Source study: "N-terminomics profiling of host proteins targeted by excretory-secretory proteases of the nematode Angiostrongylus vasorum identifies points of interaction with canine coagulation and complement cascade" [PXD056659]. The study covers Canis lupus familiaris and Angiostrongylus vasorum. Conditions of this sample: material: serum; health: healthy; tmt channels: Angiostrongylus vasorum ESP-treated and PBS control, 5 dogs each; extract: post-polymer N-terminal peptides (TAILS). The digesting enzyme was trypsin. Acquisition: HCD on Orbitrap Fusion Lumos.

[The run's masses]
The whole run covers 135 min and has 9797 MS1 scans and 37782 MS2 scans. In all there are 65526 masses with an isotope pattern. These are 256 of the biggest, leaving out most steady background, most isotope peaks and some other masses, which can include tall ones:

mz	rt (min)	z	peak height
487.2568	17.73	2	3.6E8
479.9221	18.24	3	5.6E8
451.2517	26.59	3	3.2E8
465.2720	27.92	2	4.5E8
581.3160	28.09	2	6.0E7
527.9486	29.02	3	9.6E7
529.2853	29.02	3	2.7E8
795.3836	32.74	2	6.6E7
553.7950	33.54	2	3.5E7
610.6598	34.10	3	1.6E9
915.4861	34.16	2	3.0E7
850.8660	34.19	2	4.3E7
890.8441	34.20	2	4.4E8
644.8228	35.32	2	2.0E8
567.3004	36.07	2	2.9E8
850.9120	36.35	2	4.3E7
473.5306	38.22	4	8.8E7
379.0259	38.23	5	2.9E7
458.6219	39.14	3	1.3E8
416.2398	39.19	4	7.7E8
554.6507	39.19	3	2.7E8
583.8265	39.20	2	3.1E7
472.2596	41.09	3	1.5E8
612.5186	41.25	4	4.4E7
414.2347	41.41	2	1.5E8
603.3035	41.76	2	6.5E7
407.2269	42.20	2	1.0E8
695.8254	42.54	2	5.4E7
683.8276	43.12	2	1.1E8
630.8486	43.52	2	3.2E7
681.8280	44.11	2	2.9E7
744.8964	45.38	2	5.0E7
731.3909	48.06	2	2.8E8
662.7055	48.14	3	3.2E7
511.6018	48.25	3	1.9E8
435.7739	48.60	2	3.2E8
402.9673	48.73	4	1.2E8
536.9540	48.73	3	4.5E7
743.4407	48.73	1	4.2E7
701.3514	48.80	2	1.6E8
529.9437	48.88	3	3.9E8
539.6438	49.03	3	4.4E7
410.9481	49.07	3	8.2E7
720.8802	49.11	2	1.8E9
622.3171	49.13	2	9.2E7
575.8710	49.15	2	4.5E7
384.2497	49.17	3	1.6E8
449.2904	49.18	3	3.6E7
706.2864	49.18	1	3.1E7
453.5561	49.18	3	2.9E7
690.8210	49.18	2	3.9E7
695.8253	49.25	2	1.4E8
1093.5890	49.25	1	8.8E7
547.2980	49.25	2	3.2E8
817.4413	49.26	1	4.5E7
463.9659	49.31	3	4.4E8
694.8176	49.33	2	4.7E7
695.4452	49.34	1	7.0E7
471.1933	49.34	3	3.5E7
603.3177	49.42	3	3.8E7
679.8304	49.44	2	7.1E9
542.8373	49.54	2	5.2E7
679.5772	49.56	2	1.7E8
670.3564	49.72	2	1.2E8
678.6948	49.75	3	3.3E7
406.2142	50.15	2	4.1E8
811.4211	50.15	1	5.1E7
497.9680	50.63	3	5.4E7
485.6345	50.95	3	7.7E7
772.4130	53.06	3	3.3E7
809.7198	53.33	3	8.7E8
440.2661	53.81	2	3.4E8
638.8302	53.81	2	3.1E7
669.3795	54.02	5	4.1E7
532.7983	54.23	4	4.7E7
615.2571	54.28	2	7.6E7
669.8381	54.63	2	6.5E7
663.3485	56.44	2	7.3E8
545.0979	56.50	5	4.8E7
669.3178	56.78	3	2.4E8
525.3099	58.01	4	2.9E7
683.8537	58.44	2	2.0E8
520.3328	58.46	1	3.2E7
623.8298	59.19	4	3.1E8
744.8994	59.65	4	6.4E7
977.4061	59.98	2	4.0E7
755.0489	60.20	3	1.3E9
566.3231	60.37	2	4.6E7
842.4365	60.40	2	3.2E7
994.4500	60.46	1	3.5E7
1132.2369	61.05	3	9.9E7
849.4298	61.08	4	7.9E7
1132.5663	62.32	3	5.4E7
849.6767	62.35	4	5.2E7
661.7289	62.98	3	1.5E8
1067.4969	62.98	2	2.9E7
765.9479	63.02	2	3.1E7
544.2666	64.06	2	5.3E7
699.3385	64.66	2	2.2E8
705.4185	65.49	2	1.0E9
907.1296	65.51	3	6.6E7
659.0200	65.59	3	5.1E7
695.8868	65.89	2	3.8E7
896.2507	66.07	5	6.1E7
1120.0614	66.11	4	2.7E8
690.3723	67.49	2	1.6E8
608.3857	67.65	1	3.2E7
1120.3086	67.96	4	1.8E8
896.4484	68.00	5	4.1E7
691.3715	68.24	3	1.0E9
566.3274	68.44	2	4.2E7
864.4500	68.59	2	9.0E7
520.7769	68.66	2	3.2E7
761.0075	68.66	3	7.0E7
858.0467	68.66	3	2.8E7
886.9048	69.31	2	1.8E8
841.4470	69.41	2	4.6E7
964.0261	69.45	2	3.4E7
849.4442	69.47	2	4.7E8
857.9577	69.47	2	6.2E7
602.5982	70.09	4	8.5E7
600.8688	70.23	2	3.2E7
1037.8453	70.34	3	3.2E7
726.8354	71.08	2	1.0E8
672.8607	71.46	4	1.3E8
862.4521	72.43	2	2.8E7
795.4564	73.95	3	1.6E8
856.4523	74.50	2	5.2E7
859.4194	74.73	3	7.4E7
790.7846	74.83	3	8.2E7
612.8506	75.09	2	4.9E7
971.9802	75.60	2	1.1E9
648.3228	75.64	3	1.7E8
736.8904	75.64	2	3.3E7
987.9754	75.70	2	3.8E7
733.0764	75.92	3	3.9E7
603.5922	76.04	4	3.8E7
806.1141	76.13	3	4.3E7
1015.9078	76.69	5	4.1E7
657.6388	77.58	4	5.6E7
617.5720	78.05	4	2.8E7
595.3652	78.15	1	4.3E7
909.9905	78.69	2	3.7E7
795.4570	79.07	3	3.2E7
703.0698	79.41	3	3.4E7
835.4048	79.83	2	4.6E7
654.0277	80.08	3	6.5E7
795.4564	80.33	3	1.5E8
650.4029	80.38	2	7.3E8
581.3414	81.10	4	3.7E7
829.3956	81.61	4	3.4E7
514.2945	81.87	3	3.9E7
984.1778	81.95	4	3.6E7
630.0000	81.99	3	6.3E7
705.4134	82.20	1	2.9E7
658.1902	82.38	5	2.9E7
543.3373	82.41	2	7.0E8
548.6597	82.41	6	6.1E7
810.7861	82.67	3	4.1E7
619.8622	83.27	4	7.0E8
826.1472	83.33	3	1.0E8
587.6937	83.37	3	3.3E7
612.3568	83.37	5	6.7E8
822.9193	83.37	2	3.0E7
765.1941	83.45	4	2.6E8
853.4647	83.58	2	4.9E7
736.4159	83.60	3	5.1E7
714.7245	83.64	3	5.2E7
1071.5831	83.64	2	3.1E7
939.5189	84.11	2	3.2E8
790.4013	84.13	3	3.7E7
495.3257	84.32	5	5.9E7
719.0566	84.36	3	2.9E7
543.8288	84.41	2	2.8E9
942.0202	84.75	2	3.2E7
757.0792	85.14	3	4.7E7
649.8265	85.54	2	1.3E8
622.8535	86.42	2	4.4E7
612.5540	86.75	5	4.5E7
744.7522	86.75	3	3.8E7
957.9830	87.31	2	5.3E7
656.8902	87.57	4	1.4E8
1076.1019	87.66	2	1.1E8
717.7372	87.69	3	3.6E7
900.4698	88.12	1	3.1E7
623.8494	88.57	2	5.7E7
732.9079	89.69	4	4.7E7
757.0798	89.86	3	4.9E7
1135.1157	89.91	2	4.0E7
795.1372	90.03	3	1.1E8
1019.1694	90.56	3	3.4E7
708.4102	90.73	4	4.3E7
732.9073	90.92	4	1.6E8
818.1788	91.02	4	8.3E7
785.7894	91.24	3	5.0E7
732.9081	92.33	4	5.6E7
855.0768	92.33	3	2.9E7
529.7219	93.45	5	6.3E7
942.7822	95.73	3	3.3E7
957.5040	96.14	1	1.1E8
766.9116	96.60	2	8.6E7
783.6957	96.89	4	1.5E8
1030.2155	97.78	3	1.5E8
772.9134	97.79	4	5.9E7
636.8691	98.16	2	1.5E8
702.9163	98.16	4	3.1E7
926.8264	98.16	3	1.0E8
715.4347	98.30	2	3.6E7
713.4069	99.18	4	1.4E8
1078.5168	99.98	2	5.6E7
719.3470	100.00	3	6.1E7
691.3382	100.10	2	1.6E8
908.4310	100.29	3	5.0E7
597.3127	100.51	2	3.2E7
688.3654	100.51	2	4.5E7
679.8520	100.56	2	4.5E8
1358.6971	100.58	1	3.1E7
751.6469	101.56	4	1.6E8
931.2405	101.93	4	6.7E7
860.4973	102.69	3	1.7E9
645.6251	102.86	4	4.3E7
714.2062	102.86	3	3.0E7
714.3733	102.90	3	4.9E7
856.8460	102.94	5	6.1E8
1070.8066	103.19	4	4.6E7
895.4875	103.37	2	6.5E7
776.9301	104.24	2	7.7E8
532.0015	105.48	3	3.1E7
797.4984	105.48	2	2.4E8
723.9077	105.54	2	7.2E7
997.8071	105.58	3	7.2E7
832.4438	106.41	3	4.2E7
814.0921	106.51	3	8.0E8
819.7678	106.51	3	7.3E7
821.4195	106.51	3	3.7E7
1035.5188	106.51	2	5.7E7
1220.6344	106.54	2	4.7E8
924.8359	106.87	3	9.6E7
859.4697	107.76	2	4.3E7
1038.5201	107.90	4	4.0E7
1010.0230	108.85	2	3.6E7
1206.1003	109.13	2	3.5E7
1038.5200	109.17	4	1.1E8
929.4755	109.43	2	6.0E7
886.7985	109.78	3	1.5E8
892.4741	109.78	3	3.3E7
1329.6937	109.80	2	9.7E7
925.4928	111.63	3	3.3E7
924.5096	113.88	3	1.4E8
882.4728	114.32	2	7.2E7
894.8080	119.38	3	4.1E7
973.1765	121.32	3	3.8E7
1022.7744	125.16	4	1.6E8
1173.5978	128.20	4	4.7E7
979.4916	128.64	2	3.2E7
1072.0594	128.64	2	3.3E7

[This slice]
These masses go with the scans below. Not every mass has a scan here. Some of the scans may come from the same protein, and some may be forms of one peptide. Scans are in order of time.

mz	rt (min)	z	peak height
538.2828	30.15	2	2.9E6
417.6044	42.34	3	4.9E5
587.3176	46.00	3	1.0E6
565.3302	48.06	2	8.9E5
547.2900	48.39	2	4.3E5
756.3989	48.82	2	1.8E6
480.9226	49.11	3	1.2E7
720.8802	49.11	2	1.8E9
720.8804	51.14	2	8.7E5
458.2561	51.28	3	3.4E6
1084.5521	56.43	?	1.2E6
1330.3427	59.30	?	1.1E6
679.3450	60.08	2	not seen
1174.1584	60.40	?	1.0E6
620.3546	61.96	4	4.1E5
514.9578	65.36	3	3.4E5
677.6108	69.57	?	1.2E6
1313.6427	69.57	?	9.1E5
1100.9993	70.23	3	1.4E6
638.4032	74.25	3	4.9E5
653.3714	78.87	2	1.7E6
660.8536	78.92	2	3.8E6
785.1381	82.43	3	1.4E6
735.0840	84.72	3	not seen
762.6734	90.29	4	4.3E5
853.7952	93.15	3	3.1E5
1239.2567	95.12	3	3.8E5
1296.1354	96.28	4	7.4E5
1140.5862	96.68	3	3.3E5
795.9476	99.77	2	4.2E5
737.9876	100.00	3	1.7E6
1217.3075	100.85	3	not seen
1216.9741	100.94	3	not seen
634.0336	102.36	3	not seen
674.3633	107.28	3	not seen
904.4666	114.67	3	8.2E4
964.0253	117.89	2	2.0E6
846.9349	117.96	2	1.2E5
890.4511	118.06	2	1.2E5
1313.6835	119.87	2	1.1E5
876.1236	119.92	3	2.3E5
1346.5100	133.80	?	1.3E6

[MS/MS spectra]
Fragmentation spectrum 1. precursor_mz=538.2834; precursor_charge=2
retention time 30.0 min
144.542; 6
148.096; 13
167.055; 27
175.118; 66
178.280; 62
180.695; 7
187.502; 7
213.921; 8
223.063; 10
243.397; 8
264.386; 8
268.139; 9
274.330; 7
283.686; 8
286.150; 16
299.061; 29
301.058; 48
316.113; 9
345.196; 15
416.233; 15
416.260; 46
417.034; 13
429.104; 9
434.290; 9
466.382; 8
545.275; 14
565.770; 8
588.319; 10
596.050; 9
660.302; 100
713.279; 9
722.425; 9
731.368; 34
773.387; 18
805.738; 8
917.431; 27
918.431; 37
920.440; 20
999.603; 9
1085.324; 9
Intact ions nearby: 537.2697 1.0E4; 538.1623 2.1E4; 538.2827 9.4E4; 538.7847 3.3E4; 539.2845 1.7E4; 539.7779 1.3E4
Candidate: (+229.16)-DAEDLQR
Certainty: 99%
Fragment ions: y1 at 175.118, y2-NH3 at 286.150, internal-AED at 316.113, b1 at 345.196, b2 at 416.233, y3 at 416.260, b3 at 545.275, b4 at 660.302, y6 at 731.368, b5 at 773.387

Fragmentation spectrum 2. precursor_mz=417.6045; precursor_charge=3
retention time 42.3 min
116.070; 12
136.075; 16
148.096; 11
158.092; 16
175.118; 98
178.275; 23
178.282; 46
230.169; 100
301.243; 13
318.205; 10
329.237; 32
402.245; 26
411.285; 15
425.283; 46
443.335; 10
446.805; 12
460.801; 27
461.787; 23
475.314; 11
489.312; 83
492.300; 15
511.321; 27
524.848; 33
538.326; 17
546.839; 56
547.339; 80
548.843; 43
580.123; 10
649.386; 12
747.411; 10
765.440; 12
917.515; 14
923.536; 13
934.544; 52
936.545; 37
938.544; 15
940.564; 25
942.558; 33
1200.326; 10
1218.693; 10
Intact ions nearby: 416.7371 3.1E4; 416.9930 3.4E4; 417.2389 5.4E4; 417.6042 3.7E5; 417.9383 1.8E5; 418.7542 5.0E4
Candidate: (+229.16)-VYK(+229.16)AGVR
Certainty: 99%
Fragment ions: imm. Y at 136.075, y1-NH3 at 158.092, y1 at 175.118, intact tag at 230.169, a1 at 301.243, b1 at 329.237, y4 at 402.245, b3²⁺ at 425.283, b4²⁺ at 460.801, y6²⁺ at 461.787, b5²⁺ at 489.312, b2 at 492.300, internal-YK(+229.16)AG at 649.386

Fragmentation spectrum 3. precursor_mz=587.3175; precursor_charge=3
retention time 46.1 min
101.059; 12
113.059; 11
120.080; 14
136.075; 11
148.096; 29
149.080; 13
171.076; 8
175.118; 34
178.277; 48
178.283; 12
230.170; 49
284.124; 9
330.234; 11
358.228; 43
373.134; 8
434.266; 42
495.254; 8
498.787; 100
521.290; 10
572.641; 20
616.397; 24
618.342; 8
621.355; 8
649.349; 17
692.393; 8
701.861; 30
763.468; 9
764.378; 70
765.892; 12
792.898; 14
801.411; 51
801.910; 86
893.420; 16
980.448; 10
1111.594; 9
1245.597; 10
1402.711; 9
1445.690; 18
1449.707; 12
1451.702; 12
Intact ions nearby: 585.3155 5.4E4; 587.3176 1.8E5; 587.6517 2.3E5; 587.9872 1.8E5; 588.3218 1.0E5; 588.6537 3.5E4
Candidate: (+229.16)-QYQDESFTK(+229.16)R
Certainty: 99%
Fragment ions: imm. F at 120.080, imm. Y at 136.075, y1 at 175.118, intact tag at 230.170, a1 at 330.234, b1 at 358.228, internal-QDE at 373.134, y5²⁺ at 434.266, y6²⁺ at 498.787, b2 at 521.290, y3-NH3 at 616.397, a3 at 621.355, b3 at 649.349, y9²⁺ at 701.861, y4-NH3 at 763.468, b4 at 764.378, b5 at 893.420, b6 at 980.448, y7 at 1111.594, y9 at 1402.711

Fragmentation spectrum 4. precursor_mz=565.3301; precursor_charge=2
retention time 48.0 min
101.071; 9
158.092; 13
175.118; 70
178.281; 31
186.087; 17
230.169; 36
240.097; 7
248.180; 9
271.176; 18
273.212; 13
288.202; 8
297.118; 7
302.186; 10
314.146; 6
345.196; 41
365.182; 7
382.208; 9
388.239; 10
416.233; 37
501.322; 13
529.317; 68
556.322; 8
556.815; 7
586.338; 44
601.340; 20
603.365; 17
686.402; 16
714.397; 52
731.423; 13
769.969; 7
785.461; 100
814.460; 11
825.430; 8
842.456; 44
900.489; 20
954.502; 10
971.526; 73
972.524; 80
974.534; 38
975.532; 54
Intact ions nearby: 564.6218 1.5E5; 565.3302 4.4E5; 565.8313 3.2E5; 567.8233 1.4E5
Candidate: (+229.16)-DALGQQLR
Certainty: 99%
Fragment ions: imm. Q at 101.071, y1-NH3 at 158.092, y1 at 175.118, internal-GQ at 186.087, intact tag at 230.169, y2-NH3 at 271.176, y2 at 288.202, internal-GQQ at 314.146, b1 at 345.196, a2 at 388.239, b2 at 416.233, a3 at 501.322, b3 at 529.317, parent-H2O²⁺ at 556.322, parent-NH3²⁺ at 556.815, b4 at 586.338, y5 at 601.340, a5 at 686.402, b5 at 714.397, y7 at 785.461, a6 at 814.460, b6-NH3 at 825.430, b6 at 842.456

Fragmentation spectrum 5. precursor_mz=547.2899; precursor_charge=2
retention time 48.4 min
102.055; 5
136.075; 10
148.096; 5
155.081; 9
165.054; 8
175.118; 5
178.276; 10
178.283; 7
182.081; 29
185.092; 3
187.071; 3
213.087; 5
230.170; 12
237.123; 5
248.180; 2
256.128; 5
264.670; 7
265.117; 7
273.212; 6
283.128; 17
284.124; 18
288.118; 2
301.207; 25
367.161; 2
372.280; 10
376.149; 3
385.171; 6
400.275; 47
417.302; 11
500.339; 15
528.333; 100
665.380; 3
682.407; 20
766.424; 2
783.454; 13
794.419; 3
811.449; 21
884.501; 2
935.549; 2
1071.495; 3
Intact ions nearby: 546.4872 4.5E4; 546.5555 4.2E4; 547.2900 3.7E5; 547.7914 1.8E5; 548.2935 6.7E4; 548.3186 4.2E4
Candidate: (+229.16)-AVQPGETY
Certainty: 99%
Fragment ions: imm. E at 102.055, imm. Y at 136.075, internal-PG at 155.081, y1 at 182.081, internal-GE at 187.071, intact tag at 230.170, y2-H2O at 265.117, a1 at 273.212, y2 at 283.128, internal-PGE at 284.124, internal-GET at 288.118, b1 at 301.207, a2 at 372.280, internal-PGET at 385.171, b2 at 400.275, a3 at 500.339, b3 at 528.333, b5-NH3 at 665.380, b5 at 682.407, a6 at 783.454, b6-NH3 at 794.419, b6 at 811.449

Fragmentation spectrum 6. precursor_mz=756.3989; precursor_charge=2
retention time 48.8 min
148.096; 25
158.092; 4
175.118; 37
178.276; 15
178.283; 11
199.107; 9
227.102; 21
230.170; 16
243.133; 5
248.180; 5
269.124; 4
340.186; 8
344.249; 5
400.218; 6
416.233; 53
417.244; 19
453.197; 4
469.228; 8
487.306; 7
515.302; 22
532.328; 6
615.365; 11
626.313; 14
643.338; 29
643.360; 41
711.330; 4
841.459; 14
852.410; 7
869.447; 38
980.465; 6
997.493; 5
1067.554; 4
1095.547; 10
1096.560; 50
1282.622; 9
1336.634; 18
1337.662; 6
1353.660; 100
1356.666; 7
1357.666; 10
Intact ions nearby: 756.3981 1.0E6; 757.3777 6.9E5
Candidate: (+229.16)-ADVQPEPELER
Certainty: 99%
Fragment ions: y1-NH3 at 158.092, y1 at 175.118, internal-PE-CO at 199.107, internal-PE at 227.102, intact tag at 230.170, internal-EL at 243.133, internal-PEL at 340.186, y3-NH3 at 400.218, b2 at 416.233, y3 at 417.244, internal-PEPE at 453.197, internal-EPEL at 469.228, a3 at 487.306, b3 at 515.302, a4 at 615.365, y5-NH3 at 626.313, y5 at 643.338, b4 at 643.360, a6 at 841.459, y7-NH3 at 852.410, b6 at 869.447, y8-NH3 at 980.465, y8 at 997.493, a8 at 1067.554, b8 at 1095.547, y9 at 1096.560

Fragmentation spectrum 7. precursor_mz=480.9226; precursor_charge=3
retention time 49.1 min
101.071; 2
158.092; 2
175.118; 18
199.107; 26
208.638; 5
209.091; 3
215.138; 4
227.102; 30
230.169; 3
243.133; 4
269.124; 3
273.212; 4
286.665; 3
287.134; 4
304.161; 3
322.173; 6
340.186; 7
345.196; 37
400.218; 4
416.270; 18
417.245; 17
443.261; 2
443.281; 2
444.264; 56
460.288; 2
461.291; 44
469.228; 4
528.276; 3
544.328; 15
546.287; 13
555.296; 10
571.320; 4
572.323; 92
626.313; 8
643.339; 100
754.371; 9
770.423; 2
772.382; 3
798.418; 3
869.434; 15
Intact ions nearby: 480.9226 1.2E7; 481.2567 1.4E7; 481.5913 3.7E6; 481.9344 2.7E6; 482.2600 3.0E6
Relative to scan 6, this peptide measures about 71.04 Da lighter. The peaks in common include scan 6's y1, y3 and y5. Moved by the same mass: that scan's b2 to 345.196 (b1 here), b3 to 444.264 (b2 here), b4 to 572.323 (b3 here), b6 to 798.418 (b5 here).
Candidate: (+229.16)-DVQPEPELER
Certainty: 99%
Fragment ions: imm. Q at 101.071, y1-NH3 at 158.092, y1 at 175.118, internal-PE-CO at 199.107, internal-PE-H2O at 209.091, internal-EL-CO at 215.138, internal-PE at 227.102, intact tag at 230.169, internal-EL at 243.133, y2-NH3 at 287.134, y2 at 304.161, y5²⁺ at 322.173, internal-PEL at 340.186, b1 at 345.196, y3-NH3 at 400.218, a2 at 416.270, y3 at 417.245, b2 at 444.264, internal-EPEL at 469.228, y4-H2O at 528.276, a3 at 544.328, y4 at 546.287, b3-NH3 at 555.296, b3 at 572.323, y5-NH3 at 626.313, y5 at 643.339, y6-H2O at 754.371, a5 at 770.423, y6 at 772.382, b5 at 798.418, y7 at 869.434

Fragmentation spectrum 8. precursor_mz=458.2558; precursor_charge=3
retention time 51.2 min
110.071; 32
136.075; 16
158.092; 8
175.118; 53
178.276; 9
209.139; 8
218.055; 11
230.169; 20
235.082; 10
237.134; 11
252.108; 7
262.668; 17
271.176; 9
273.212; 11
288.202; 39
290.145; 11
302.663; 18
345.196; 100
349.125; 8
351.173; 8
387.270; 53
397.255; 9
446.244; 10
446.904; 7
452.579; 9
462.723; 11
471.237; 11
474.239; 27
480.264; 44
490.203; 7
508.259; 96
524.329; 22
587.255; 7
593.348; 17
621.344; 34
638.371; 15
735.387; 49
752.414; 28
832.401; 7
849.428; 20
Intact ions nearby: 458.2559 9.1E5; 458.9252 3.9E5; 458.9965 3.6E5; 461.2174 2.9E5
Candidate: (+229.16)-DYINNHVLR
Certainty: 99%
Fragment ions: imm. H at 110.071, imm. Y at 136.075, y1-NH3 at 158.092, y1 at 175.118, internal-HV-CO at 209.139, intact tag at 230.169, internal-HV at 237.134, internal-NH at 252.108, y4²⁺ at 262.668, y2-NH3 at 271.176, y2 at 288.202, b1 at 345.196, y3 at 387.270, parent-NH3³⁺ at 452.579, a2 at 480.264, b2 at 508.259, y4 at 524.329, a3 at 593.348, b3 at 621.344, y5 at 638.371, b4 at 735.387, y6 at 752.414, b5-NH3 at 832.401, b5 at 849.428

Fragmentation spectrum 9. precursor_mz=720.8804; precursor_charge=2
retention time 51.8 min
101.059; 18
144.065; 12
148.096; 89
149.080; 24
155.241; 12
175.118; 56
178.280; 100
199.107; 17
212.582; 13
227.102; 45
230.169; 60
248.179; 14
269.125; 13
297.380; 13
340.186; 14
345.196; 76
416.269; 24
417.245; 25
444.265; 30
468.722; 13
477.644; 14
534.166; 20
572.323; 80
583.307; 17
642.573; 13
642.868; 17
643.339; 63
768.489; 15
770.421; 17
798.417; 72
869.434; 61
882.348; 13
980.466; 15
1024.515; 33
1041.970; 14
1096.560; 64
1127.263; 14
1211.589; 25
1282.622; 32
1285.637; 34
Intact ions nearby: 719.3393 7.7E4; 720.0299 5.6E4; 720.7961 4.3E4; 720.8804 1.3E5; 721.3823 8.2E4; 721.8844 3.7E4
Same neutral mass as scan 7, in a different charge state, but 3 min later. The peaks in common include that scan's b1, b2, b3, b5, y1, y3, y5 and y7.
Candidate: (+229.16)-DVQPEPELER
Certainty: 99%
Fragment ions: y1 at 175.118, internal-PE-CO at 199.107, internal-PE at 227.102, intact tag at 230.169, internal-PEL at 340.186, b1 at 345.196, a2 at 416.269, y3 at 417.245, b2 at 444.265, b3 at 572.323, y5 at 643.339, a5 at 770.421, b5 at 798.417, y7 at 869.434, y8-NH3 at 980.466, b7 at 1024.515, y9 at 1096.560

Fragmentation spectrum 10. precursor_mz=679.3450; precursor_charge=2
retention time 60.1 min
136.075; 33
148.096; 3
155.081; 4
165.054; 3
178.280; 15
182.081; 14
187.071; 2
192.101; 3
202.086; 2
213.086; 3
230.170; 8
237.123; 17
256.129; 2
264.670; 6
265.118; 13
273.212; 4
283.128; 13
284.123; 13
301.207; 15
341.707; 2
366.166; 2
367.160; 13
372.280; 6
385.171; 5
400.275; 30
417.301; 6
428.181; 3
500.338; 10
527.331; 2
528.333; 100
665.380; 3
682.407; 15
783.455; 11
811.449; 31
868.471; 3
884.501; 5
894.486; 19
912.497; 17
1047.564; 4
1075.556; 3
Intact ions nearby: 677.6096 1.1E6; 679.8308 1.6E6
Relative to scan 5, this peptide measures about 264.11 Da heavier. Shared peaks include that scan's b1, b2, b3, b5, b6, y1 and y2.
Candidate: (+229.16)-AVQPGETYTY
Certainty: 99%
Fragment ions: imm. Y at 136.075, internal-PG at 155.081, y1 at 182.081, internal-GE at 187.071, intact tag at 230.170, y2-H2O at 265.118, a1 at 273.212, y2 at 283.128, internal-PGE at 284.123, b1 at 301.207, internal-TYT at 366.166, a2 at 372.280, internal-PGET at 385.171, b2 at 400.275, y3-H2O at 428.181, a3 at 500.338, b3 at 528.333, b5-NH3 at 665.380, b5 at 682.407, a6 at 783.455, b6 at 811.449, a7 at 884.501, b7-H2O at 894.486, b7 at 912.497, a8 at 1047.564, b8 at 1075.556

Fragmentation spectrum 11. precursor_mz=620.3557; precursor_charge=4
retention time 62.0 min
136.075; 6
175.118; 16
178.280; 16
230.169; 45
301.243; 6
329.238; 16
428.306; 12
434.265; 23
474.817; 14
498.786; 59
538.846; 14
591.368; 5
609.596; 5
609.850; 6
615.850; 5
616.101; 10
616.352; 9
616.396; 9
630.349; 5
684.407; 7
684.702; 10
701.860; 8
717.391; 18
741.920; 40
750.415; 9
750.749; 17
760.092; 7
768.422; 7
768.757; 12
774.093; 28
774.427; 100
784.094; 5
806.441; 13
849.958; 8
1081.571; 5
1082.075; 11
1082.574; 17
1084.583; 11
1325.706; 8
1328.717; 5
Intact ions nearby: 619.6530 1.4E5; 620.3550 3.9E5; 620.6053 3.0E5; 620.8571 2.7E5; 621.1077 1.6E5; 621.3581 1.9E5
Compared with scan 3, the neutral mass is about 718.46 Da heavier. Shared peaks include scan 3's y1, y5²⁺, y6²⁺ and y9²⁺.
Candidate: (+229.16)-VVYK(+229.16)QYQDESFTK(+229.16)R
Certainty: 99%
Fragment ions: imm. Y at 136.075, y1 at 175.118, intact tag at 230.169, a1 at 301.243, b1 at 329.238, b2 at 428.306, y5²⁺ at 434.265, b4²⁺ at 474.817, y6²⁺ at 498.786, b5²⁺ at 538.846, b3 at 591.368, parent-H2O⁴⁺ at 615.850, parent-NH3⁴⁺ at 616.101, parent-NH3⁴⁺ M+1 at 616.352, y3-NH3 at 616.396, b7²⁺ at 684.407, y9²⁺ at 701.860, y13³⁺ at 717.391, b8²⁺ at 741.920, b9²⁺ at 806.441, b10²⁺ at 849.958

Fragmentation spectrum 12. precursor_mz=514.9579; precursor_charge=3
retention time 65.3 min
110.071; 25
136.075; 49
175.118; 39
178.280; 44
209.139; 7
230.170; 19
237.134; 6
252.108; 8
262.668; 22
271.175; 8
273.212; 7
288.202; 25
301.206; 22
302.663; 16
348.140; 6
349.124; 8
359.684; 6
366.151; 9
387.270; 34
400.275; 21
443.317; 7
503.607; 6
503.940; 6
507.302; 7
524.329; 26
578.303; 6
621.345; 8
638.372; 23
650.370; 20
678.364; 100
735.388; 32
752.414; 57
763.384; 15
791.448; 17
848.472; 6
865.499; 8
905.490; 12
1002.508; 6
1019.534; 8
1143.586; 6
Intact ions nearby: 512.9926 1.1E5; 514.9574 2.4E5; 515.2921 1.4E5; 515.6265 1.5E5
Compared with scan 8, this peptide measures about 170.11 Da heavier. Shared peaks include scan 8's y1, y2, y3, y4, y4²⁺, y5 and y6. Shifted by that mass: that scan's b2 to 678.364 (b4 here), b3 to 791.448 (b5 here), b4 to 905.490 (b6 here), b5 to 1019.534 (b7 here).
Candidate: (+229.16)-AVDYINNHVLR
Certainty: 99%
Fragment ions: imm. H at 110.071, imm. Y at 136.075, y1 at 175.118, internal-HV-CO at 209.139, intact tag at 230.170, internal-HV at 237.134, internal-NH at 252.108, y4²⁺ at 262.668, y2-NH3 at 271.175, a1 at 273.212, y2 at 288.202, b1 at 301.206, internal-NNH at 366.151, y3 at 387.270, b2 at 400.275, y4-NH3 at 507.302, y4 at 524.329, y5-NH3 at 621.345, y5 at 638.372, a4 at 650.370, b4 at 678.364, y6-NH3 at 735.388, y6 at 752.414, b5 at 791.448, y7-NH3 at 848.472, y7 at 865.499, b6 at 905.490, b7-NH3 at 1002.508, b7 at 1019.534, y9 at 1143.586

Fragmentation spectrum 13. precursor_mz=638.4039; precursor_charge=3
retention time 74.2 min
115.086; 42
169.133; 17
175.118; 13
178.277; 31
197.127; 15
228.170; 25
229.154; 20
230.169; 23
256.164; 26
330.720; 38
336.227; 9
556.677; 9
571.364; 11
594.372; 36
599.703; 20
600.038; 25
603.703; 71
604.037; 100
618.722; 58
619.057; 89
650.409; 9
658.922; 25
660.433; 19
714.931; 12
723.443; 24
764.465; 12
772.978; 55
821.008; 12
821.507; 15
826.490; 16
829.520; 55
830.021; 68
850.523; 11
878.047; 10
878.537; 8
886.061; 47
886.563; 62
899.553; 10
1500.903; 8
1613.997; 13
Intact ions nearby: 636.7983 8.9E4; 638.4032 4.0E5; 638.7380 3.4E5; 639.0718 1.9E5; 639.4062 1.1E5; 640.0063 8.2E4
Candidate: (+229.16)-VAK(+229.16)ELQAAQARLR selected as M+1
Certainty: 55%
Fragment ions: y1 at 175.118, intact tag at 230.169, b4 at 886.563

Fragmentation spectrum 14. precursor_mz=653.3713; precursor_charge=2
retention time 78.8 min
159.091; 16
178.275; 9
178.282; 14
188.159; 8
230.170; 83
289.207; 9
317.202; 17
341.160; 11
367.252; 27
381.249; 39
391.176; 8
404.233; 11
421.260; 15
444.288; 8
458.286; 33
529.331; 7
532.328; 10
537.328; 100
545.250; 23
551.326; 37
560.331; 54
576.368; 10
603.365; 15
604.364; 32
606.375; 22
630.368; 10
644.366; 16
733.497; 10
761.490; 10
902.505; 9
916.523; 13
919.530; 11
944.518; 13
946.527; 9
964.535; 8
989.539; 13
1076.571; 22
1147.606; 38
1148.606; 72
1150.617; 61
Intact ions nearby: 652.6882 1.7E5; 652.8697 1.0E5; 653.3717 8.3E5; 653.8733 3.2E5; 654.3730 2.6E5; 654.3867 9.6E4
Candidate: (+229.16)-SSK(+229.16)PGWW
Certainty: 95%
Fragment ions: imm. W at 159.091, intact tag at 230.170, a1 at 289.207, b1 at 317.202, internal-PGW at 341.160, y2 at 391.176, b2 at 404.233, b4-NH3²⁺ at 421.260, b5²⁺ at 458.286, y4 at 545.250, b6²⁺ at 551.326, parent-H2O²⁺ at 644.366, a3 at 733.497, b3 at 761.490, y5 at 902.505, y6 at 989.539

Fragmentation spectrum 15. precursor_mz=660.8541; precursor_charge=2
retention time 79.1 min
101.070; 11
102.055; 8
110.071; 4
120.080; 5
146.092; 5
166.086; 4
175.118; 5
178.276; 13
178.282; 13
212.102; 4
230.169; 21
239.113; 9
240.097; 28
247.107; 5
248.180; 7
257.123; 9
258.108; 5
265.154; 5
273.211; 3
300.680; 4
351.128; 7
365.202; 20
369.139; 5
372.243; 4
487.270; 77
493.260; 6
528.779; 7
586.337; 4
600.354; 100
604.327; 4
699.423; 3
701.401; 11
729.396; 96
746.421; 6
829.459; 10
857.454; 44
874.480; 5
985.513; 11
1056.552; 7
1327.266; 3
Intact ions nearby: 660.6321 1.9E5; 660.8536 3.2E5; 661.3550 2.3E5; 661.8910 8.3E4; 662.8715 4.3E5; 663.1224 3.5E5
Candidate: (+229.16)-AADIEQQAVF
Certainty: 99%
Fragment ions: imm. Q at 101.070, imm. E at 102.055, imm. F at 120.080, y1 at 166.086, intact tag at 230.169, internal-EQ-H2O at 240.097, internal-QQ at 257.123, internal-EQ at 258.108, y2 at 265.154, a1 at 273.211, b2 at 372.243, b3 at 487.270, b4 at 600.354, a5 at 701.401, b5 at 729.396, a6 at 829.459, b6 at 857.454, b7 at 985.513, b8 at 1056.552

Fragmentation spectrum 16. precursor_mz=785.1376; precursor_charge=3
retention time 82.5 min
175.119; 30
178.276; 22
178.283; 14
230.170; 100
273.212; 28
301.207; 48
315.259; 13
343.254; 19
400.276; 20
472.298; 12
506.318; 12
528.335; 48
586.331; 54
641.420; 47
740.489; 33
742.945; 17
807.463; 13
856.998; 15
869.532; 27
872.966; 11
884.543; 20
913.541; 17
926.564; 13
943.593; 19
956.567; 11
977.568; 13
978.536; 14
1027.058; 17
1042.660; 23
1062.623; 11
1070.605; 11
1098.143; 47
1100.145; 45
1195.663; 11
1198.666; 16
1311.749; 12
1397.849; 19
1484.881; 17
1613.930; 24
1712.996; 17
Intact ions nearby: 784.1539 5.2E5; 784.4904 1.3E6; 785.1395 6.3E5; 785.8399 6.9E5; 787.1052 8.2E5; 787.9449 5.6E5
Candidate: (+229.16)-LENLN(+0.98)IK(+229.16)EDGILGPVIR selected as M+1
Certainty: 25%
Lower-ranked matches: (+229.16)-LENLNIK(+229.16)EDGILGPVIR selected as M+2 - 5%
The extra dalton could be deamidation or an isotope peak.
Fragment ions under the best match: y1 at 175.119, intact tag at 230.170, a1 at 315.259, b1 at 343.254, b2 at 472.298, b3 at 586.331

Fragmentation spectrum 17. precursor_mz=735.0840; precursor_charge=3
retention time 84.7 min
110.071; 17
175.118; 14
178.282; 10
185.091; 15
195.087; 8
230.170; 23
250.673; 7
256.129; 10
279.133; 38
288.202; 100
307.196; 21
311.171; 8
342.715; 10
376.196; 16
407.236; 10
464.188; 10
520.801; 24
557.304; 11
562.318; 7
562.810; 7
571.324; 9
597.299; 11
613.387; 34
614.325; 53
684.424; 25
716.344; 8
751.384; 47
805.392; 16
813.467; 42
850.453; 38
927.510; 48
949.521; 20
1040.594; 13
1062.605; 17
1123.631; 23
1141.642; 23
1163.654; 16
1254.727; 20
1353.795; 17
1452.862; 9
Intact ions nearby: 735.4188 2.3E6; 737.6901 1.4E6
Candidate: (+42.01)-AAAK(+229.16)AENLTLVVHGPGDLR
Certainty: 99%
Fragment ions: imm. H at 110.071, y1 at 175.118, b2 at 185.091, internal-HG at 195.087, intact tag at 230.170, b3 at 256.129, y2 at 288.202, b4²⁺ at 307.196, b5²⁺ at 342.715, y7²⁺ at 376.196, b6²⁺ at 407.236, b8²⁺ at 520.801, y5 at 557.304, b9-H2O²⁺ at 562.318, b9-NH3²⁺ at 562.810, b9²⁺ at 571.324, y6-NH3 at 597.299, b4 at 613.387, y6 at 614.325, b5 at 684.424, y7 at 751.384, b6 at 813.467, y8 at 850.453, b7 at 927.510, y9 at 949.521, b8 at 1040.594, y10 at 1062.605, b9-H2O at 1123.631, b9 at 1141.642, y11 at 1163.654, b10 at 1254.727, b11 at 1353.795, b12 at 1452.862

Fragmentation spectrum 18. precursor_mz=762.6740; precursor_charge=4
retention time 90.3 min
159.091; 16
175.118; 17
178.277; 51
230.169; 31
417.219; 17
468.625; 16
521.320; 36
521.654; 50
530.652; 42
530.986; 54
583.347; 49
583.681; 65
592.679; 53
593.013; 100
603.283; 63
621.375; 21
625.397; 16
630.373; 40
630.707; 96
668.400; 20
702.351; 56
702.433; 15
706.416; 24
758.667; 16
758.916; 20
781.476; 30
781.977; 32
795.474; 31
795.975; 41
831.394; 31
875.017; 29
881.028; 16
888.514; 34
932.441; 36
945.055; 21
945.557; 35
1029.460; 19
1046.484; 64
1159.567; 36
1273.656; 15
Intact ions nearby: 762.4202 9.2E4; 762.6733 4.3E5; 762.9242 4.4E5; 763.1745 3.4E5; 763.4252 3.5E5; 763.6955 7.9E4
Candidate: (+229.16)-MK(+229.16)SSK(+229.16)PGWWLLNTEVGENQR
Certainty: 99%
Fragment ions: imm. W at 159.091, y1 at 175.118, intact tag at 230.169, y3 at 417.219, b7³⁺ at 468.625, b8³⁺ at 530.652, b8³⁺ M+1 at 530.986, b9³⁺ at 592.679, b9³⁺ M+1 at 593.013, y5 at 603.283, b5²⁺ at 625.397, b10³⁺ at 630.373, y6 at 702.351, b7²⁺ at 702.433, b8²⁺ at 795.474, b8²⁺ M+1 at 795.975, y7 at 831.394, b9²⁺ at 888.514, y8 at 932.441, b10²⁺ at 945.055, b10²⁺ M+1 at 945.557, y9-NH3 at 1029.460, y9 at 1046.484, y10 at 1159.567

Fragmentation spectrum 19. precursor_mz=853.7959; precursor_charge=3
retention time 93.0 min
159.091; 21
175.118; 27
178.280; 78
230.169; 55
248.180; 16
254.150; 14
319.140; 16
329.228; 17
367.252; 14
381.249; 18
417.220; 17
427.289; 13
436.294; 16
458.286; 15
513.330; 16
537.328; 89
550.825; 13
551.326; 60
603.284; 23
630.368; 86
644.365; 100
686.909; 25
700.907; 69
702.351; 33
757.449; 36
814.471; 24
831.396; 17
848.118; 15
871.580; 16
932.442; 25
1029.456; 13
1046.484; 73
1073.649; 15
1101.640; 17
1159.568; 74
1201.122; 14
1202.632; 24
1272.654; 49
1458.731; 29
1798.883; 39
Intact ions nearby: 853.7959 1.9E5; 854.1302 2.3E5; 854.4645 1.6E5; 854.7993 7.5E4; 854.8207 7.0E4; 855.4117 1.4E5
Relative to scan 18, this peptide measures about 488.30 Da lighter. Shared peaks include scan 18's y1, y3, y5, y6, y7, y8, y9 and y10. Moved by the same mass, divided by the ion's charge: scan 18's b5²⁺ to 381.249 (b3²⁺ here), b7²⁺ to 458.286 (b5²⁺ here), b8²⁺ to 551.326 (b6²⁺ here), b9²⁺ to 644.365 (b7²⁺ here), b10²⁺ to 700.907 (b8²⁺ here).
Candidate: (+229.16)-SSK(+229.16)PGWWLLNTEVGENQR
Certainty: 99%
Fragment ions: imm. W at 159.091, y1 at 175.118, intact tag at 230.169, b3²⁺ at 381.249, y3 at 417.220, b5²⁺ at 458.286, b6²⁺ at 551.326, y5 at 603.284, b7²⁺ at 644.365, b8²⁺ at 700.907, y6 at 702.351, b9²⁺ at 757.449, b10²⁺ at 814.471, y7 at 831.396, parent-NH3³⁺ at 848.118, y8 at 932.442, y9-NH3 at 1029.456, y9 at 1046.484, a6 at 1073.649, b6 at 1101.640, y10 at 1159.568, y11 at 1272.654, y12 at 1458.731, y15 at 1798.883

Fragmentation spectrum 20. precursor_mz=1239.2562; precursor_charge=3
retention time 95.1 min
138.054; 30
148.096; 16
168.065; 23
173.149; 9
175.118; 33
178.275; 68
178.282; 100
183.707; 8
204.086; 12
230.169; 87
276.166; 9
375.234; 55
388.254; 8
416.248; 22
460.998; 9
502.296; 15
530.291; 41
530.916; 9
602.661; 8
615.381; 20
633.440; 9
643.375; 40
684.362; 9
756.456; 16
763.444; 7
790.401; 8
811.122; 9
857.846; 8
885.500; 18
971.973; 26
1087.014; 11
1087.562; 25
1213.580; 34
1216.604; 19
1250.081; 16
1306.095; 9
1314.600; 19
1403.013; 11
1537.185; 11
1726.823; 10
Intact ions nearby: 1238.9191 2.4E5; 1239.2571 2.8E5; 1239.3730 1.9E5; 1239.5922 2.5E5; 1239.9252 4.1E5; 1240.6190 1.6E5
Candidate: (+229.16)-WNILESDEPTENDAQC(+57.02)LTRPYYSNVDVTR selected as M+1
Certainty: 90%
Fragment ions: y1 at 175.118, intact tag at 230.169, y2 at 276.166, y3 at 375.234, a1 at 388.254, b1 at 416.248, a2 at 502.296, b2 at 530.291, a3 at 615.381, b3 at 643.375, b4 at 756.456, y7 at 790.401, b5 at 885.500, y16²⁺ at 971.973, b7 at 1087.562, y10 at 1213.580, b8 at 1216.604, y21²⁺ at 1250.081, y22-NH3²⁺ at 1306.095, y22²⁺ at 1314.600, y14-NH3 at 1726.823

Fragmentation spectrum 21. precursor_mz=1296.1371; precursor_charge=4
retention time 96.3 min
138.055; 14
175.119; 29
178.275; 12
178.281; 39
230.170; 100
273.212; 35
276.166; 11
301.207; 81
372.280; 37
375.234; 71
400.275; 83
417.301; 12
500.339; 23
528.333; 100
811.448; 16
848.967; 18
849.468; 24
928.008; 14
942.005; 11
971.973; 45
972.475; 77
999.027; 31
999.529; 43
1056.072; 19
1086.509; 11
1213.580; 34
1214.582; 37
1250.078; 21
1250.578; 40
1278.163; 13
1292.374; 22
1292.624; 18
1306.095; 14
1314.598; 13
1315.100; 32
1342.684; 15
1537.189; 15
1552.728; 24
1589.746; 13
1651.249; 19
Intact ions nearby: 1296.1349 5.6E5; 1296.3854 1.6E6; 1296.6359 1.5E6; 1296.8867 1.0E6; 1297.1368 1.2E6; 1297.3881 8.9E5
Compared with scan 10, this peptide measures about 3823.84 Da heavier. The peaks in common include that scan's b1, b2, b3 and b6.
Candidate: (+229.16)-AVQPGETYTYK(+229.16)WNILESDEPTENDAQC(+57.02)LTRPYYSNVDVTR
Certainty: 90%
Fragment ions: y1 at 175.119, intact tag at 230.170, a1 at 273.212, y2 at 276.166, b1 at 301.207, a2 at 372.280, y3 at 375.234, b2 at 400.275, a3 at 500.339, b3 at 528.333, b6 at 811.448, b11²⁺ at 848.967, b11²⁺ M+1 at 849.468, b12²⁺ at 942.005, y16²⁺ at 971.973, y16²⁺ M+1 at 972.475, b13²⁺ at 999.027, b13²⁺ M+1 at 999.529, y18²⁺ at 1086.509, y10 at 1213.580, y10 M+1 at 1214.582, y21²⁺ at 1250.078, y21²⁺ M+1 at 1250.578, y22-NH3²⁺ at 1306.095, y22²⁺ at 1314.598, y22²⁺ M+1 at 1315.100

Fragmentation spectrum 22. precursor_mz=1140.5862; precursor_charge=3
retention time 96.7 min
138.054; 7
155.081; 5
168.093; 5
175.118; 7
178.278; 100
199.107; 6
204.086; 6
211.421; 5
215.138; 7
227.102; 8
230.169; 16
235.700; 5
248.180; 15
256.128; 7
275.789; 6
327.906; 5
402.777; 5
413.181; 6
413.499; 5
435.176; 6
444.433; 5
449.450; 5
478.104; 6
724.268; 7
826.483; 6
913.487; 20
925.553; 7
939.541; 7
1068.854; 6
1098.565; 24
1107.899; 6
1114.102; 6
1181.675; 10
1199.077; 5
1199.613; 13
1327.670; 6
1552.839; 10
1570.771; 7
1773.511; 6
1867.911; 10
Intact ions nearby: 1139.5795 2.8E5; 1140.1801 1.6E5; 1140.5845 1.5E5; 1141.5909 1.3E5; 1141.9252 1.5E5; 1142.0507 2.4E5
Candidate: ELEPK(+229.16)VQQELEPEAGWQTGQPWEAALAR
Certainty: 90%
Fragment ions: y1 at 175.118, a2 at 215.138, intact tag at 230.169, internal-PWE at 413.181, b5 at 826.483, y8 at 913.487, b6 at 925.553, internal-PK(+229.16)VQQE at 939.541, y10 at 1098.565, b8 at 1181.675, y11 at 1199.613, y12 at 1327.670, b11 at 1552.839, y14 at 1570.771, y17 at 1867.911

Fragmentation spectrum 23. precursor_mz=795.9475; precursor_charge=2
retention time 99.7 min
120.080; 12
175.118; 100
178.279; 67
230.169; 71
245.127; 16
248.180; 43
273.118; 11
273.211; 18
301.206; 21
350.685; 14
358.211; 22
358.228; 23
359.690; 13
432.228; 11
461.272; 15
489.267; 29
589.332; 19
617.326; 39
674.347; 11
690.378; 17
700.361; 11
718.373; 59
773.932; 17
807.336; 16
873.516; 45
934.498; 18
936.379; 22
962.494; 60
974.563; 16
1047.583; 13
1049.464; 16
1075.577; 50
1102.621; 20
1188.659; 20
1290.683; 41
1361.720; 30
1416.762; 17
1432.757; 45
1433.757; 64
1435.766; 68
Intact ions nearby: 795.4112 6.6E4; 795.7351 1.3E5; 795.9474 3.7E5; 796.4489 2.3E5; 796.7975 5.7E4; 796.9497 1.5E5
Candidate: (+229.16)-AGMQTPFLIIDR
Certainty: 99%
Fragment ions: imm. F at 120.080, y1 at 175.118, intact tag at 230.169, internal-PF at 245.127, y2-NH3 at 273.118, a1 at 273.211, b1 at 301.206, internal-PFL at 358.211, b2 at 358.228, a3 at 461.272, b3 at 489.267, a4 at 589.332, b4 at 617.326, a5 at 690.378, b5-H2O at 700.361, b5 at 718.373, y7 at 873.516, a7 at 934.498, b7 at 962.494, y8 at 974.563, a8 at 1047.583, b8 at 1075.577, y9 at 1102.621, b9 at 1188.659, y11 at 1290.683, b11 at 1416.762

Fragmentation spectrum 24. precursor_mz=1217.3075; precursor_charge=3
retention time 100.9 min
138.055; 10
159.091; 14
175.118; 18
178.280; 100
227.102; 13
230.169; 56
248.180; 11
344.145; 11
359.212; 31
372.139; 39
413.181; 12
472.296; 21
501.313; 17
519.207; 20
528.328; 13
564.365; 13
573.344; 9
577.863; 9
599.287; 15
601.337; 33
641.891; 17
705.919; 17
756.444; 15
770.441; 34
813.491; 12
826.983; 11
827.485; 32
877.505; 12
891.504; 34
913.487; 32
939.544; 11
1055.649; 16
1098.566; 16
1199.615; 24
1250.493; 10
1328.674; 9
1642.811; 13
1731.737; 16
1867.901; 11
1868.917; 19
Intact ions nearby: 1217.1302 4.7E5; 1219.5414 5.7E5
Candidate: (+229.16)-ELEPK(+229.16)VQQELEPEAGWQTGQPWEAALAR selected as M+1
Certainty: 95%
Fragment ions: imm. W at 159.091, y1 at 175.118, internal-EP at 227.102, intact tag at 230.169, b1 at 359.212, internal-PWE at 413.181, b2 at 472.296, y5 at 501.313, b5²⁺ at 528.328, a3 at 573.344, b6²⁺ at 577.863, b3 at 601.337, b7²⁺ at 641.891, b8²⁺ at 705.919, b9²⁺ at 770.441, b10²⁺ at 826.983, b10²⁺ M+1 at 827.485, b11²⁺ at 891.504, y8 at 913.487, internal-PK(+229.16)VQQE at 939.544, b5 at 1055.649, y10 at 1098.566, y11 at 1199.615, y17 at 1867.901, y17 M+1 at 1868.917

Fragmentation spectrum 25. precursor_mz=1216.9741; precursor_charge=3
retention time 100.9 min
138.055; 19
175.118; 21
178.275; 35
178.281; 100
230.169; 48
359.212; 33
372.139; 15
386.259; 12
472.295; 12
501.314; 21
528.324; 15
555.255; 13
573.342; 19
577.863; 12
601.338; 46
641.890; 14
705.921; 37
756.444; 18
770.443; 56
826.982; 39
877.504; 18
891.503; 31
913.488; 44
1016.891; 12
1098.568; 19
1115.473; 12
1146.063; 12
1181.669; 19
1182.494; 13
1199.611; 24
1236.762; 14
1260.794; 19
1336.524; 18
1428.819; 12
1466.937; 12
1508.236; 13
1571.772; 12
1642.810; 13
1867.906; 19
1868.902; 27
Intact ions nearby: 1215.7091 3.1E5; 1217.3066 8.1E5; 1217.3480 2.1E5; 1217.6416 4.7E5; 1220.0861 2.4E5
Against scan 22, this peptide measures about 229.16 Da heavier. Shared peaks include scan 22's y1, y8, y10, y11 and y17.
Candidate: (+229.16)-ELEPK(+229.16)VQQELEPEAGWQTGQPWEAALAR
Certainty: 99%
Fragment ions: y1 at 175.118, intact tag at 230.169, b1 at 359.212, b2 at 472.295, y5 at 501.314, b5²⁺ at 528.324, internal-PWEAA at 555.255, a3 at 573.342, b6²⁺ at 577.863, b3 at 601.338, b7²⁺ at 641.890, b8²⁺ at 705.921, b9²⁺ at 770.443, b10²⁺ at 826.982, b11²⁺ at 891.503, y8 at 913.488, y10 at 1098.568, y11 at 1199.611, y17 at 1867.906, y17 M+1 at 1868.902

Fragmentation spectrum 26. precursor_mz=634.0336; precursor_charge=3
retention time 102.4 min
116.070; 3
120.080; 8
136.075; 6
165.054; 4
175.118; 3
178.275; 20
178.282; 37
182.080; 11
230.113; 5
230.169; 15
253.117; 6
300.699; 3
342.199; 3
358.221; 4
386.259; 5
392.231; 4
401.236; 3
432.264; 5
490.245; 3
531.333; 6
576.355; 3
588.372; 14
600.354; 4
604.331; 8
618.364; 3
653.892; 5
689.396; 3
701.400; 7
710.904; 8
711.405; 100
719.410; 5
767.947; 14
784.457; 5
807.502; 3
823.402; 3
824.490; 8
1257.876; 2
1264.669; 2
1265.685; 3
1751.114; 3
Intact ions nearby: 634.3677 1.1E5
Candidate: (+229.16)-TTVSTVK(+229.16)MDILAY
Certainty: 99%
Fragment ions: imm. Y at 136.075, y1 at 182.080, intact tag at 230.169, y2 at 253.117, internal-DIL at 342.199, b2 at 432.264, b3 at 531.333, b7²⁺ at 588.372, b4-H2O at 600.354, internal-K(+229.16)MD at 604.331, b4 at 618.364, b8²⁺ at 653.892, b5-H2O at 701.400, b9²⁺ at 711.405, b5 at 719.410, b10²⁺ at 767.947, b11²⁺ at 824.490

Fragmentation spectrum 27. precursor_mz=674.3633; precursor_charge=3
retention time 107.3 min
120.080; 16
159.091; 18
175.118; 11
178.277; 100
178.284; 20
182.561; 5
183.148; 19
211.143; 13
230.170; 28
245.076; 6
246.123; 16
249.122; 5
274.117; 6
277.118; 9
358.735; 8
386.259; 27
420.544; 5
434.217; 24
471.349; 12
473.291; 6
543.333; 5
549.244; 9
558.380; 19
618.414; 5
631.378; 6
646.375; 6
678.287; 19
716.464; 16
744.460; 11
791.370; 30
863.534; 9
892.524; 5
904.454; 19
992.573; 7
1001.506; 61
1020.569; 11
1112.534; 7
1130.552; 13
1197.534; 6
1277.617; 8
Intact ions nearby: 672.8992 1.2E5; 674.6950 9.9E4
Candidate: LK(+229.16)SWFEPLLEDMQR
Certainty: 99%
Fragment ions: imm. F at 120.080, imm. W at 159.091, y1 at 175.118, internal-PL-CO at 183.148, internal-PL at 211.143, intact tag at 230.170, internal-ED at 245.076, internal-SW-CO at 246.123, internal-FE-CO at 249.122, internal-SW at 274.117, internal-FE at 277.118, y3 at 434.217, b2 at 471.349, y4 at 549.244, b3 at 558.380, internal-K(+229.16)SW at 631.378, y5 at 678.287, a4 at 716.464, b4 at 744.460, y6 at 791.370, y7 at 904.454, a6 at 992.573, y8 at 1001.506, b6 at 1020.569, y9-H2O at 1112.534, y9 at 1130.552, y10 at 1277.617

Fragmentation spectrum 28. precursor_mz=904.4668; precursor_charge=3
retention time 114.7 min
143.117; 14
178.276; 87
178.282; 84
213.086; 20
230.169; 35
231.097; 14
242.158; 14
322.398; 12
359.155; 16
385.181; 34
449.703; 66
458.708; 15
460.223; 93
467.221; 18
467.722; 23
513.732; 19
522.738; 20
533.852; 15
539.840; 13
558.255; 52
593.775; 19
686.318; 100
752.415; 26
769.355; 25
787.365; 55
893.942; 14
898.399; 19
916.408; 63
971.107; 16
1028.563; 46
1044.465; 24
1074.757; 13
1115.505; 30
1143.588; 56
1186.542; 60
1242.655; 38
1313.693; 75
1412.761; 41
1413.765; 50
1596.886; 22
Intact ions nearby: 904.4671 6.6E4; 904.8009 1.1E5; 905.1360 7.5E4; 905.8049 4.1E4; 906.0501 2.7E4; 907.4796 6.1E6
Candidate: (+229.16)-DDPETEQAALVAVDYINNHVLR
Certainty: 99%
Fragment ions: internal-DP at 213.086, intact tag at 230.169, internal-ET at 231.097, internal-TEQ at 359.155, b2 at 460.223, b4 at 686.318, y6 at 752.415, b5-H2O at 769.355, b5 at 787.365, b6-H2O at 898.399, b6 at 916.408, y8 at 1028.563, b7 at 1044.465, b8 at 1115.505, y9 at 1143.588, b9 at 1186.542, y10 at 1242.655, y11 at 1313.693, y12 at 1412.761, y12 M+1 at 1413.765, y14 at 1596.886

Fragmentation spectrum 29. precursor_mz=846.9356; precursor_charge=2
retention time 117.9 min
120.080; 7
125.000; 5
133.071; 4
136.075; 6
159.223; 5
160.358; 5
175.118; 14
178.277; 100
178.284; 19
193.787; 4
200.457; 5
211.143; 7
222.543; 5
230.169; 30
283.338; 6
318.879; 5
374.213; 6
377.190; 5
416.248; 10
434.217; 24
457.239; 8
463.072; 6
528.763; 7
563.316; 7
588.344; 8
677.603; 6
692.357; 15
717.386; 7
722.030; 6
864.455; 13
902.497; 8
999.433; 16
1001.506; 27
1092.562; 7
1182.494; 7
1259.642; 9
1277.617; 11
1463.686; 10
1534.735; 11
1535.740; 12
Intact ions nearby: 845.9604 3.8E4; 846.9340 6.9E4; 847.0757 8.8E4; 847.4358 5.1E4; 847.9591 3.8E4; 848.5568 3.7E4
Against scan 27, the neutral mass is about 328.21 Da lighter. Recurring here: that scan's y1, y3, y8 and y10. Shifted by that mass: scan 27's b4 to 416.248 (b1 here), b6 to 692.357 (b3 here).
Candidate: (+229.16)-WFEPLLEDMQR
Certainty: 99%
Fragment ions: imm. F at 120.080, y1 at 175.118, intact tag at 230.169, b1 at 416.248, y3 at 434.217, b2 at 563.316, b3 at 692.357, b5 at 902.497, y8 at 1001.506, b8 at 1259.642, y10 at 1277.617

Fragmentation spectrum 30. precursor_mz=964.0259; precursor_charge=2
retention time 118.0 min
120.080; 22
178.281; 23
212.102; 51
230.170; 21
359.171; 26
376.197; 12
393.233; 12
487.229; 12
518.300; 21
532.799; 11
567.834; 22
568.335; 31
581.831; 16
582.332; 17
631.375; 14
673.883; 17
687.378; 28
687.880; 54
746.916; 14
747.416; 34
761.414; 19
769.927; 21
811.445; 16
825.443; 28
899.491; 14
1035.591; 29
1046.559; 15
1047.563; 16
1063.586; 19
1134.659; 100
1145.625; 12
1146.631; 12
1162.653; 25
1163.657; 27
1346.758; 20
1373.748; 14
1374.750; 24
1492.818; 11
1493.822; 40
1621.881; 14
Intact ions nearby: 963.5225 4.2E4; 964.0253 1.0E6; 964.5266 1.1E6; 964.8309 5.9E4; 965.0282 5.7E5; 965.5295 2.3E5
Candidate: (+229.16)-YVRPGGGFVPNFQLF
Certainty: 70%
Fragment ions: imm. F at 120.080, internal-PGG at 212.102, intact tag at 230.170, internal-PNF at 359.171, b1 at 393.233, internal-PNFQ at 487.229, b9²⁺ at 581.831, b9²⁺ M+1 at 582.332, b3-NH3 at 631.375, b11²⁺ at 687.378, b7-NH3 at 899.491, a8 at 1035.591, b8-NH3 at 1046.559, b8-NH3 M+1 at 1047.563, b8 at 1063.586, a9 at 1134.659, b9-NH3 at 1145.625, b9-NH3 M+1 at 1146.631, b9 at 1162.653, b9 M+1 at 1163.657, b11 at 1373.748

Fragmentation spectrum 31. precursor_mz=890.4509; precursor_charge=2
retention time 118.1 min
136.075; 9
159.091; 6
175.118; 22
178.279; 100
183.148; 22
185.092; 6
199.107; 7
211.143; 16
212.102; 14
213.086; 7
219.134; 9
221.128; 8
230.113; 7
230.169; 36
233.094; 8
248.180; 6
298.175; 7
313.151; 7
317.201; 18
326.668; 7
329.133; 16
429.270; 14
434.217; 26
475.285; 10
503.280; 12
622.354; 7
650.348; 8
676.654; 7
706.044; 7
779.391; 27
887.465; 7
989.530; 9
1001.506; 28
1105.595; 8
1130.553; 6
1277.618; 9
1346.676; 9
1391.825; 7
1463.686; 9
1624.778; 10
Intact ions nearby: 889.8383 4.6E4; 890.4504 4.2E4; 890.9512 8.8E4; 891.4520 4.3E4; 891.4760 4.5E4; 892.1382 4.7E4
Against scan 29, the neutral mass is about 87.03 Da heavier. Recurring here: that scan's y1, y3, y8 and y10. Moved by the same mass: scan 29's b1 to 503.280 (b2 here), b2 to 650.348 (b3 here), b3 to 779.391 (b4 here), b5 to 989.530 (b6 here), b8 to 1346.676 (b9 here).
Candidate: (+229.16)-SWFEPLLEDMQR
Certainty: 99%
Fragment ions: imm. W at 159.091, y1 at 175.118, intact tag at 230.169, b1 at 317.201, y3 at 434.217, a2 at 475.285, b2 at 503.280, a3 at 622.354, b3 at 650.348, b4 at 779.391, b6 at 989.530, y8 at 1001.506, y9 at 1130.553, y10 at 1277.618, b9 at 1346.676, y11 at 1463.686

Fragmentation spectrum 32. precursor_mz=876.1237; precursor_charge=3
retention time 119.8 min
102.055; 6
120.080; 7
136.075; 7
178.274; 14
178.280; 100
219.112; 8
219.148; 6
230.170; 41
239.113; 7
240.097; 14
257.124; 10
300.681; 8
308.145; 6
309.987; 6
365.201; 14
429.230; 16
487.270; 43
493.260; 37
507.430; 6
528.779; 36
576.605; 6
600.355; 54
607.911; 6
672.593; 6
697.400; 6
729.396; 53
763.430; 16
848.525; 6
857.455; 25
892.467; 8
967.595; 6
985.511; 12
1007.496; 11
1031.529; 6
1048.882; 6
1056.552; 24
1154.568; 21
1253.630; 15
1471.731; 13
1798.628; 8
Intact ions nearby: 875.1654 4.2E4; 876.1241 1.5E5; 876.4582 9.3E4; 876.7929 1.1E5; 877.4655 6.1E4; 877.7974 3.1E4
Relative to scan 15, this peptide measures about 1305.66 Da heavier. Recurring here: that scan's b3, b4, b5, b6, b7 and b8. Shifted by that mass: that scan's y1 to 1471.731 (y10 here).
Candidate: (+229.16)-AADIEQQAVFAVFDENK(+229.16)SW
Certainty: 99%
Fragment ions: imm. E at 102.055, imm. F at 120.080, internal-FA at 219.112, intact tag at 230.170, internal-QQ at 257.124, b3 at 487.270, b4 at 600.355, b5 at 729.396, y4 at 763.430, b6 at 857.455, y5 at 892.467, b7 at 985.511, y6 at 1007.496, b8 at 1056.552, y7 at 1154.568, y8 at 1253.630, y10 at 1471.731

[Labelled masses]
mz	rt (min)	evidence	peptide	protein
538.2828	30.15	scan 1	(+229.16)-DAEDLQR	APOE
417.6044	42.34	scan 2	(+229.16)-VYK(+229.16)AGVR	APOE
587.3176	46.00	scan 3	(+229.16)-QYQDESFTK(+229.16)R	Coagulation factor V (A0A8C0PAQ0)
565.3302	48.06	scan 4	(+229.16)-DALGQQLR	APOE
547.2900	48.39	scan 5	(+229.16)-AVQPGETY	Coagulation factor V (A0A8C0PAQ0)
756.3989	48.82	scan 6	(+229.16)-ADVQPEPELER	APOE
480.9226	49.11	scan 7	(+229.16)-DVQPEPELER	APOE
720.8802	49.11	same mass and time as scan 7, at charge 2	(+229.16)-DVQPEPELER	APOE
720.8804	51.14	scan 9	(+229.16)-DVQPEPELER	APOE
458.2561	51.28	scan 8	(+229.16)-DYINNHVLR	AHSG
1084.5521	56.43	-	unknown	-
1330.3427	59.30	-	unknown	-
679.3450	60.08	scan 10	(+229.16)-AVQPGETYTY	Coagulation factor V (A0A8C0PAQ0)
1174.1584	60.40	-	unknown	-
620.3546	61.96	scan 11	(+229.16)-VVYK(+229.16)QYQDESFTK(+229.16)R	Coagulation factor V (A0A8C0PAQ0)
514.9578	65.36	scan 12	(+229.16)-AVDYINNHVLR	AHSG
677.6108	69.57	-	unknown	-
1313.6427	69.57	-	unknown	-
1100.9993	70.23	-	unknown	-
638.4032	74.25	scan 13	(+229.16)-VAK(+229.16)ELQAAQARLR selected as M+1 (uncertain)	APOE, if the peptide is right
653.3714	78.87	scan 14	(+229.16)-SSK(+229.16)PGWW	Coagulation factor V (A0A8C0PAQ0)
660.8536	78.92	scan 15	(+229.16)-AADIEQQAVF	Coagulation factor V (A0A8C0PAQ0)
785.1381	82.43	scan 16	(+229.16)-LENLN(+0.98)IK(+229.16)EDGILGPVIR selected as M+1 (only a guess)	Coagulation factor V (A0A8C0PAQ0), if the peptide is right
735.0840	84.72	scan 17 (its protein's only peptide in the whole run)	(+42.01)-AAAK(+229.16)AENLTLVVHGPGDLR	SORD (rests on one peptide)
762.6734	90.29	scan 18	(+229.16)-MK(+229.16)SSK(+229.16)PGWWLLNTEVGENQR	Coagulation factor V (A0A8C0PAQ0)
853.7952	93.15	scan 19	(+229.16)-SSK(+229.16)PGWWLLNTEVGENQR	Coagulation factor V (A0A8C0PAQ0)
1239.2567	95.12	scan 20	(+229.16)-WNILESDEPTENDAQC(+57.02)LTRPYYSNVDVTR selected as M+1	Coagulation factor V (A0A8C0PAQ0)
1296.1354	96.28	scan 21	(+229.16)-AVQPGETYTYK(+229.16)WNILESDEPTENDAQC(+57.02)LTRPYYSNVDVTR	Coagulation factor V (A0A8C0PAQ0)
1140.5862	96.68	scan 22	ELEPK(+229.16)VQQELEPEAGWQTGQPWEAALAR	APOE
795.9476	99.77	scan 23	(+229.16)-AGMQTPFLIIDR	Coagulation factor V (A0A8C0PAQ0)
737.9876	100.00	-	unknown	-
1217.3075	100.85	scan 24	(+229.16)-ELEPK(+229.16)VQQELEPEAGWQTGQPWEAALAR selected as M+1	APOE
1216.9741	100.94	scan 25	(+229.16)-ELEPK(+229.16)VQQELEPEAGWQTGQPWEAALAR	APOE
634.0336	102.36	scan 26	(+229.16)-TTVSTVK(+229.16)MDILAY	GPX3
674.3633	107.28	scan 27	LK(+229.16)SWFEPLLEDMQR	APOE
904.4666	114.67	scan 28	(+229.16)-DDPETEQAALVAVDYINNHVLR	AHSG
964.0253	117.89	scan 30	(+229.16)-YVRPGGGFVPNFQLF (uncertain)	GPX3, if the peptide is right
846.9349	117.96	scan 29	(+229.16)-WFEPLLEDMQR	APOE
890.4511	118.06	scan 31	(+229.16)-SWFEPLLEDMQR	APOE
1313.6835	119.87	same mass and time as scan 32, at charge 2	(+229.16)-AADIEQQAVFAVFDENK(+229.16)SW	Coagulation factor V (A0A8C0PAQ0)
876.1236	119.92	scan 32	(+229.16)-AADIEQQAVFAVFDENK(+229.16)SW	Coagulation factor V (A0A8C0PAQ0)
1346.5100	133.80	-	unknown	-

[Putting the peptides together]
- Scans 1, 2, 4, 6, 7, 9, 22, 24, 25, 27, 29 and 31: 9 peptides of Apolipoprotein E (APOE, P18649, Canis lupus). These scans cover residues 18-56, 175-181, 185-191, 232-239 and 285-298 of its 323 residues. Scan 13 may belong here too.
- Scans 3, 5, 10, 11, 14, 15, 18, 19, 20, 21, 23 and 32: 12 peptides of Coagulation factor V (F5, A0A8C0PAQ0, Canis lupus). These scans cover residues 394-407, 473-512, 538-556 and 2007-2038 of its 2357 residues. Scan 16 may belong here too.
- Scans 8, 12 and 28: 3 peptides of Alpha-2-HS-glycoprotein (AHSG, A0A8C0P2U0, Canis lupus). These scans cover residues 33-54 of its 365 residues.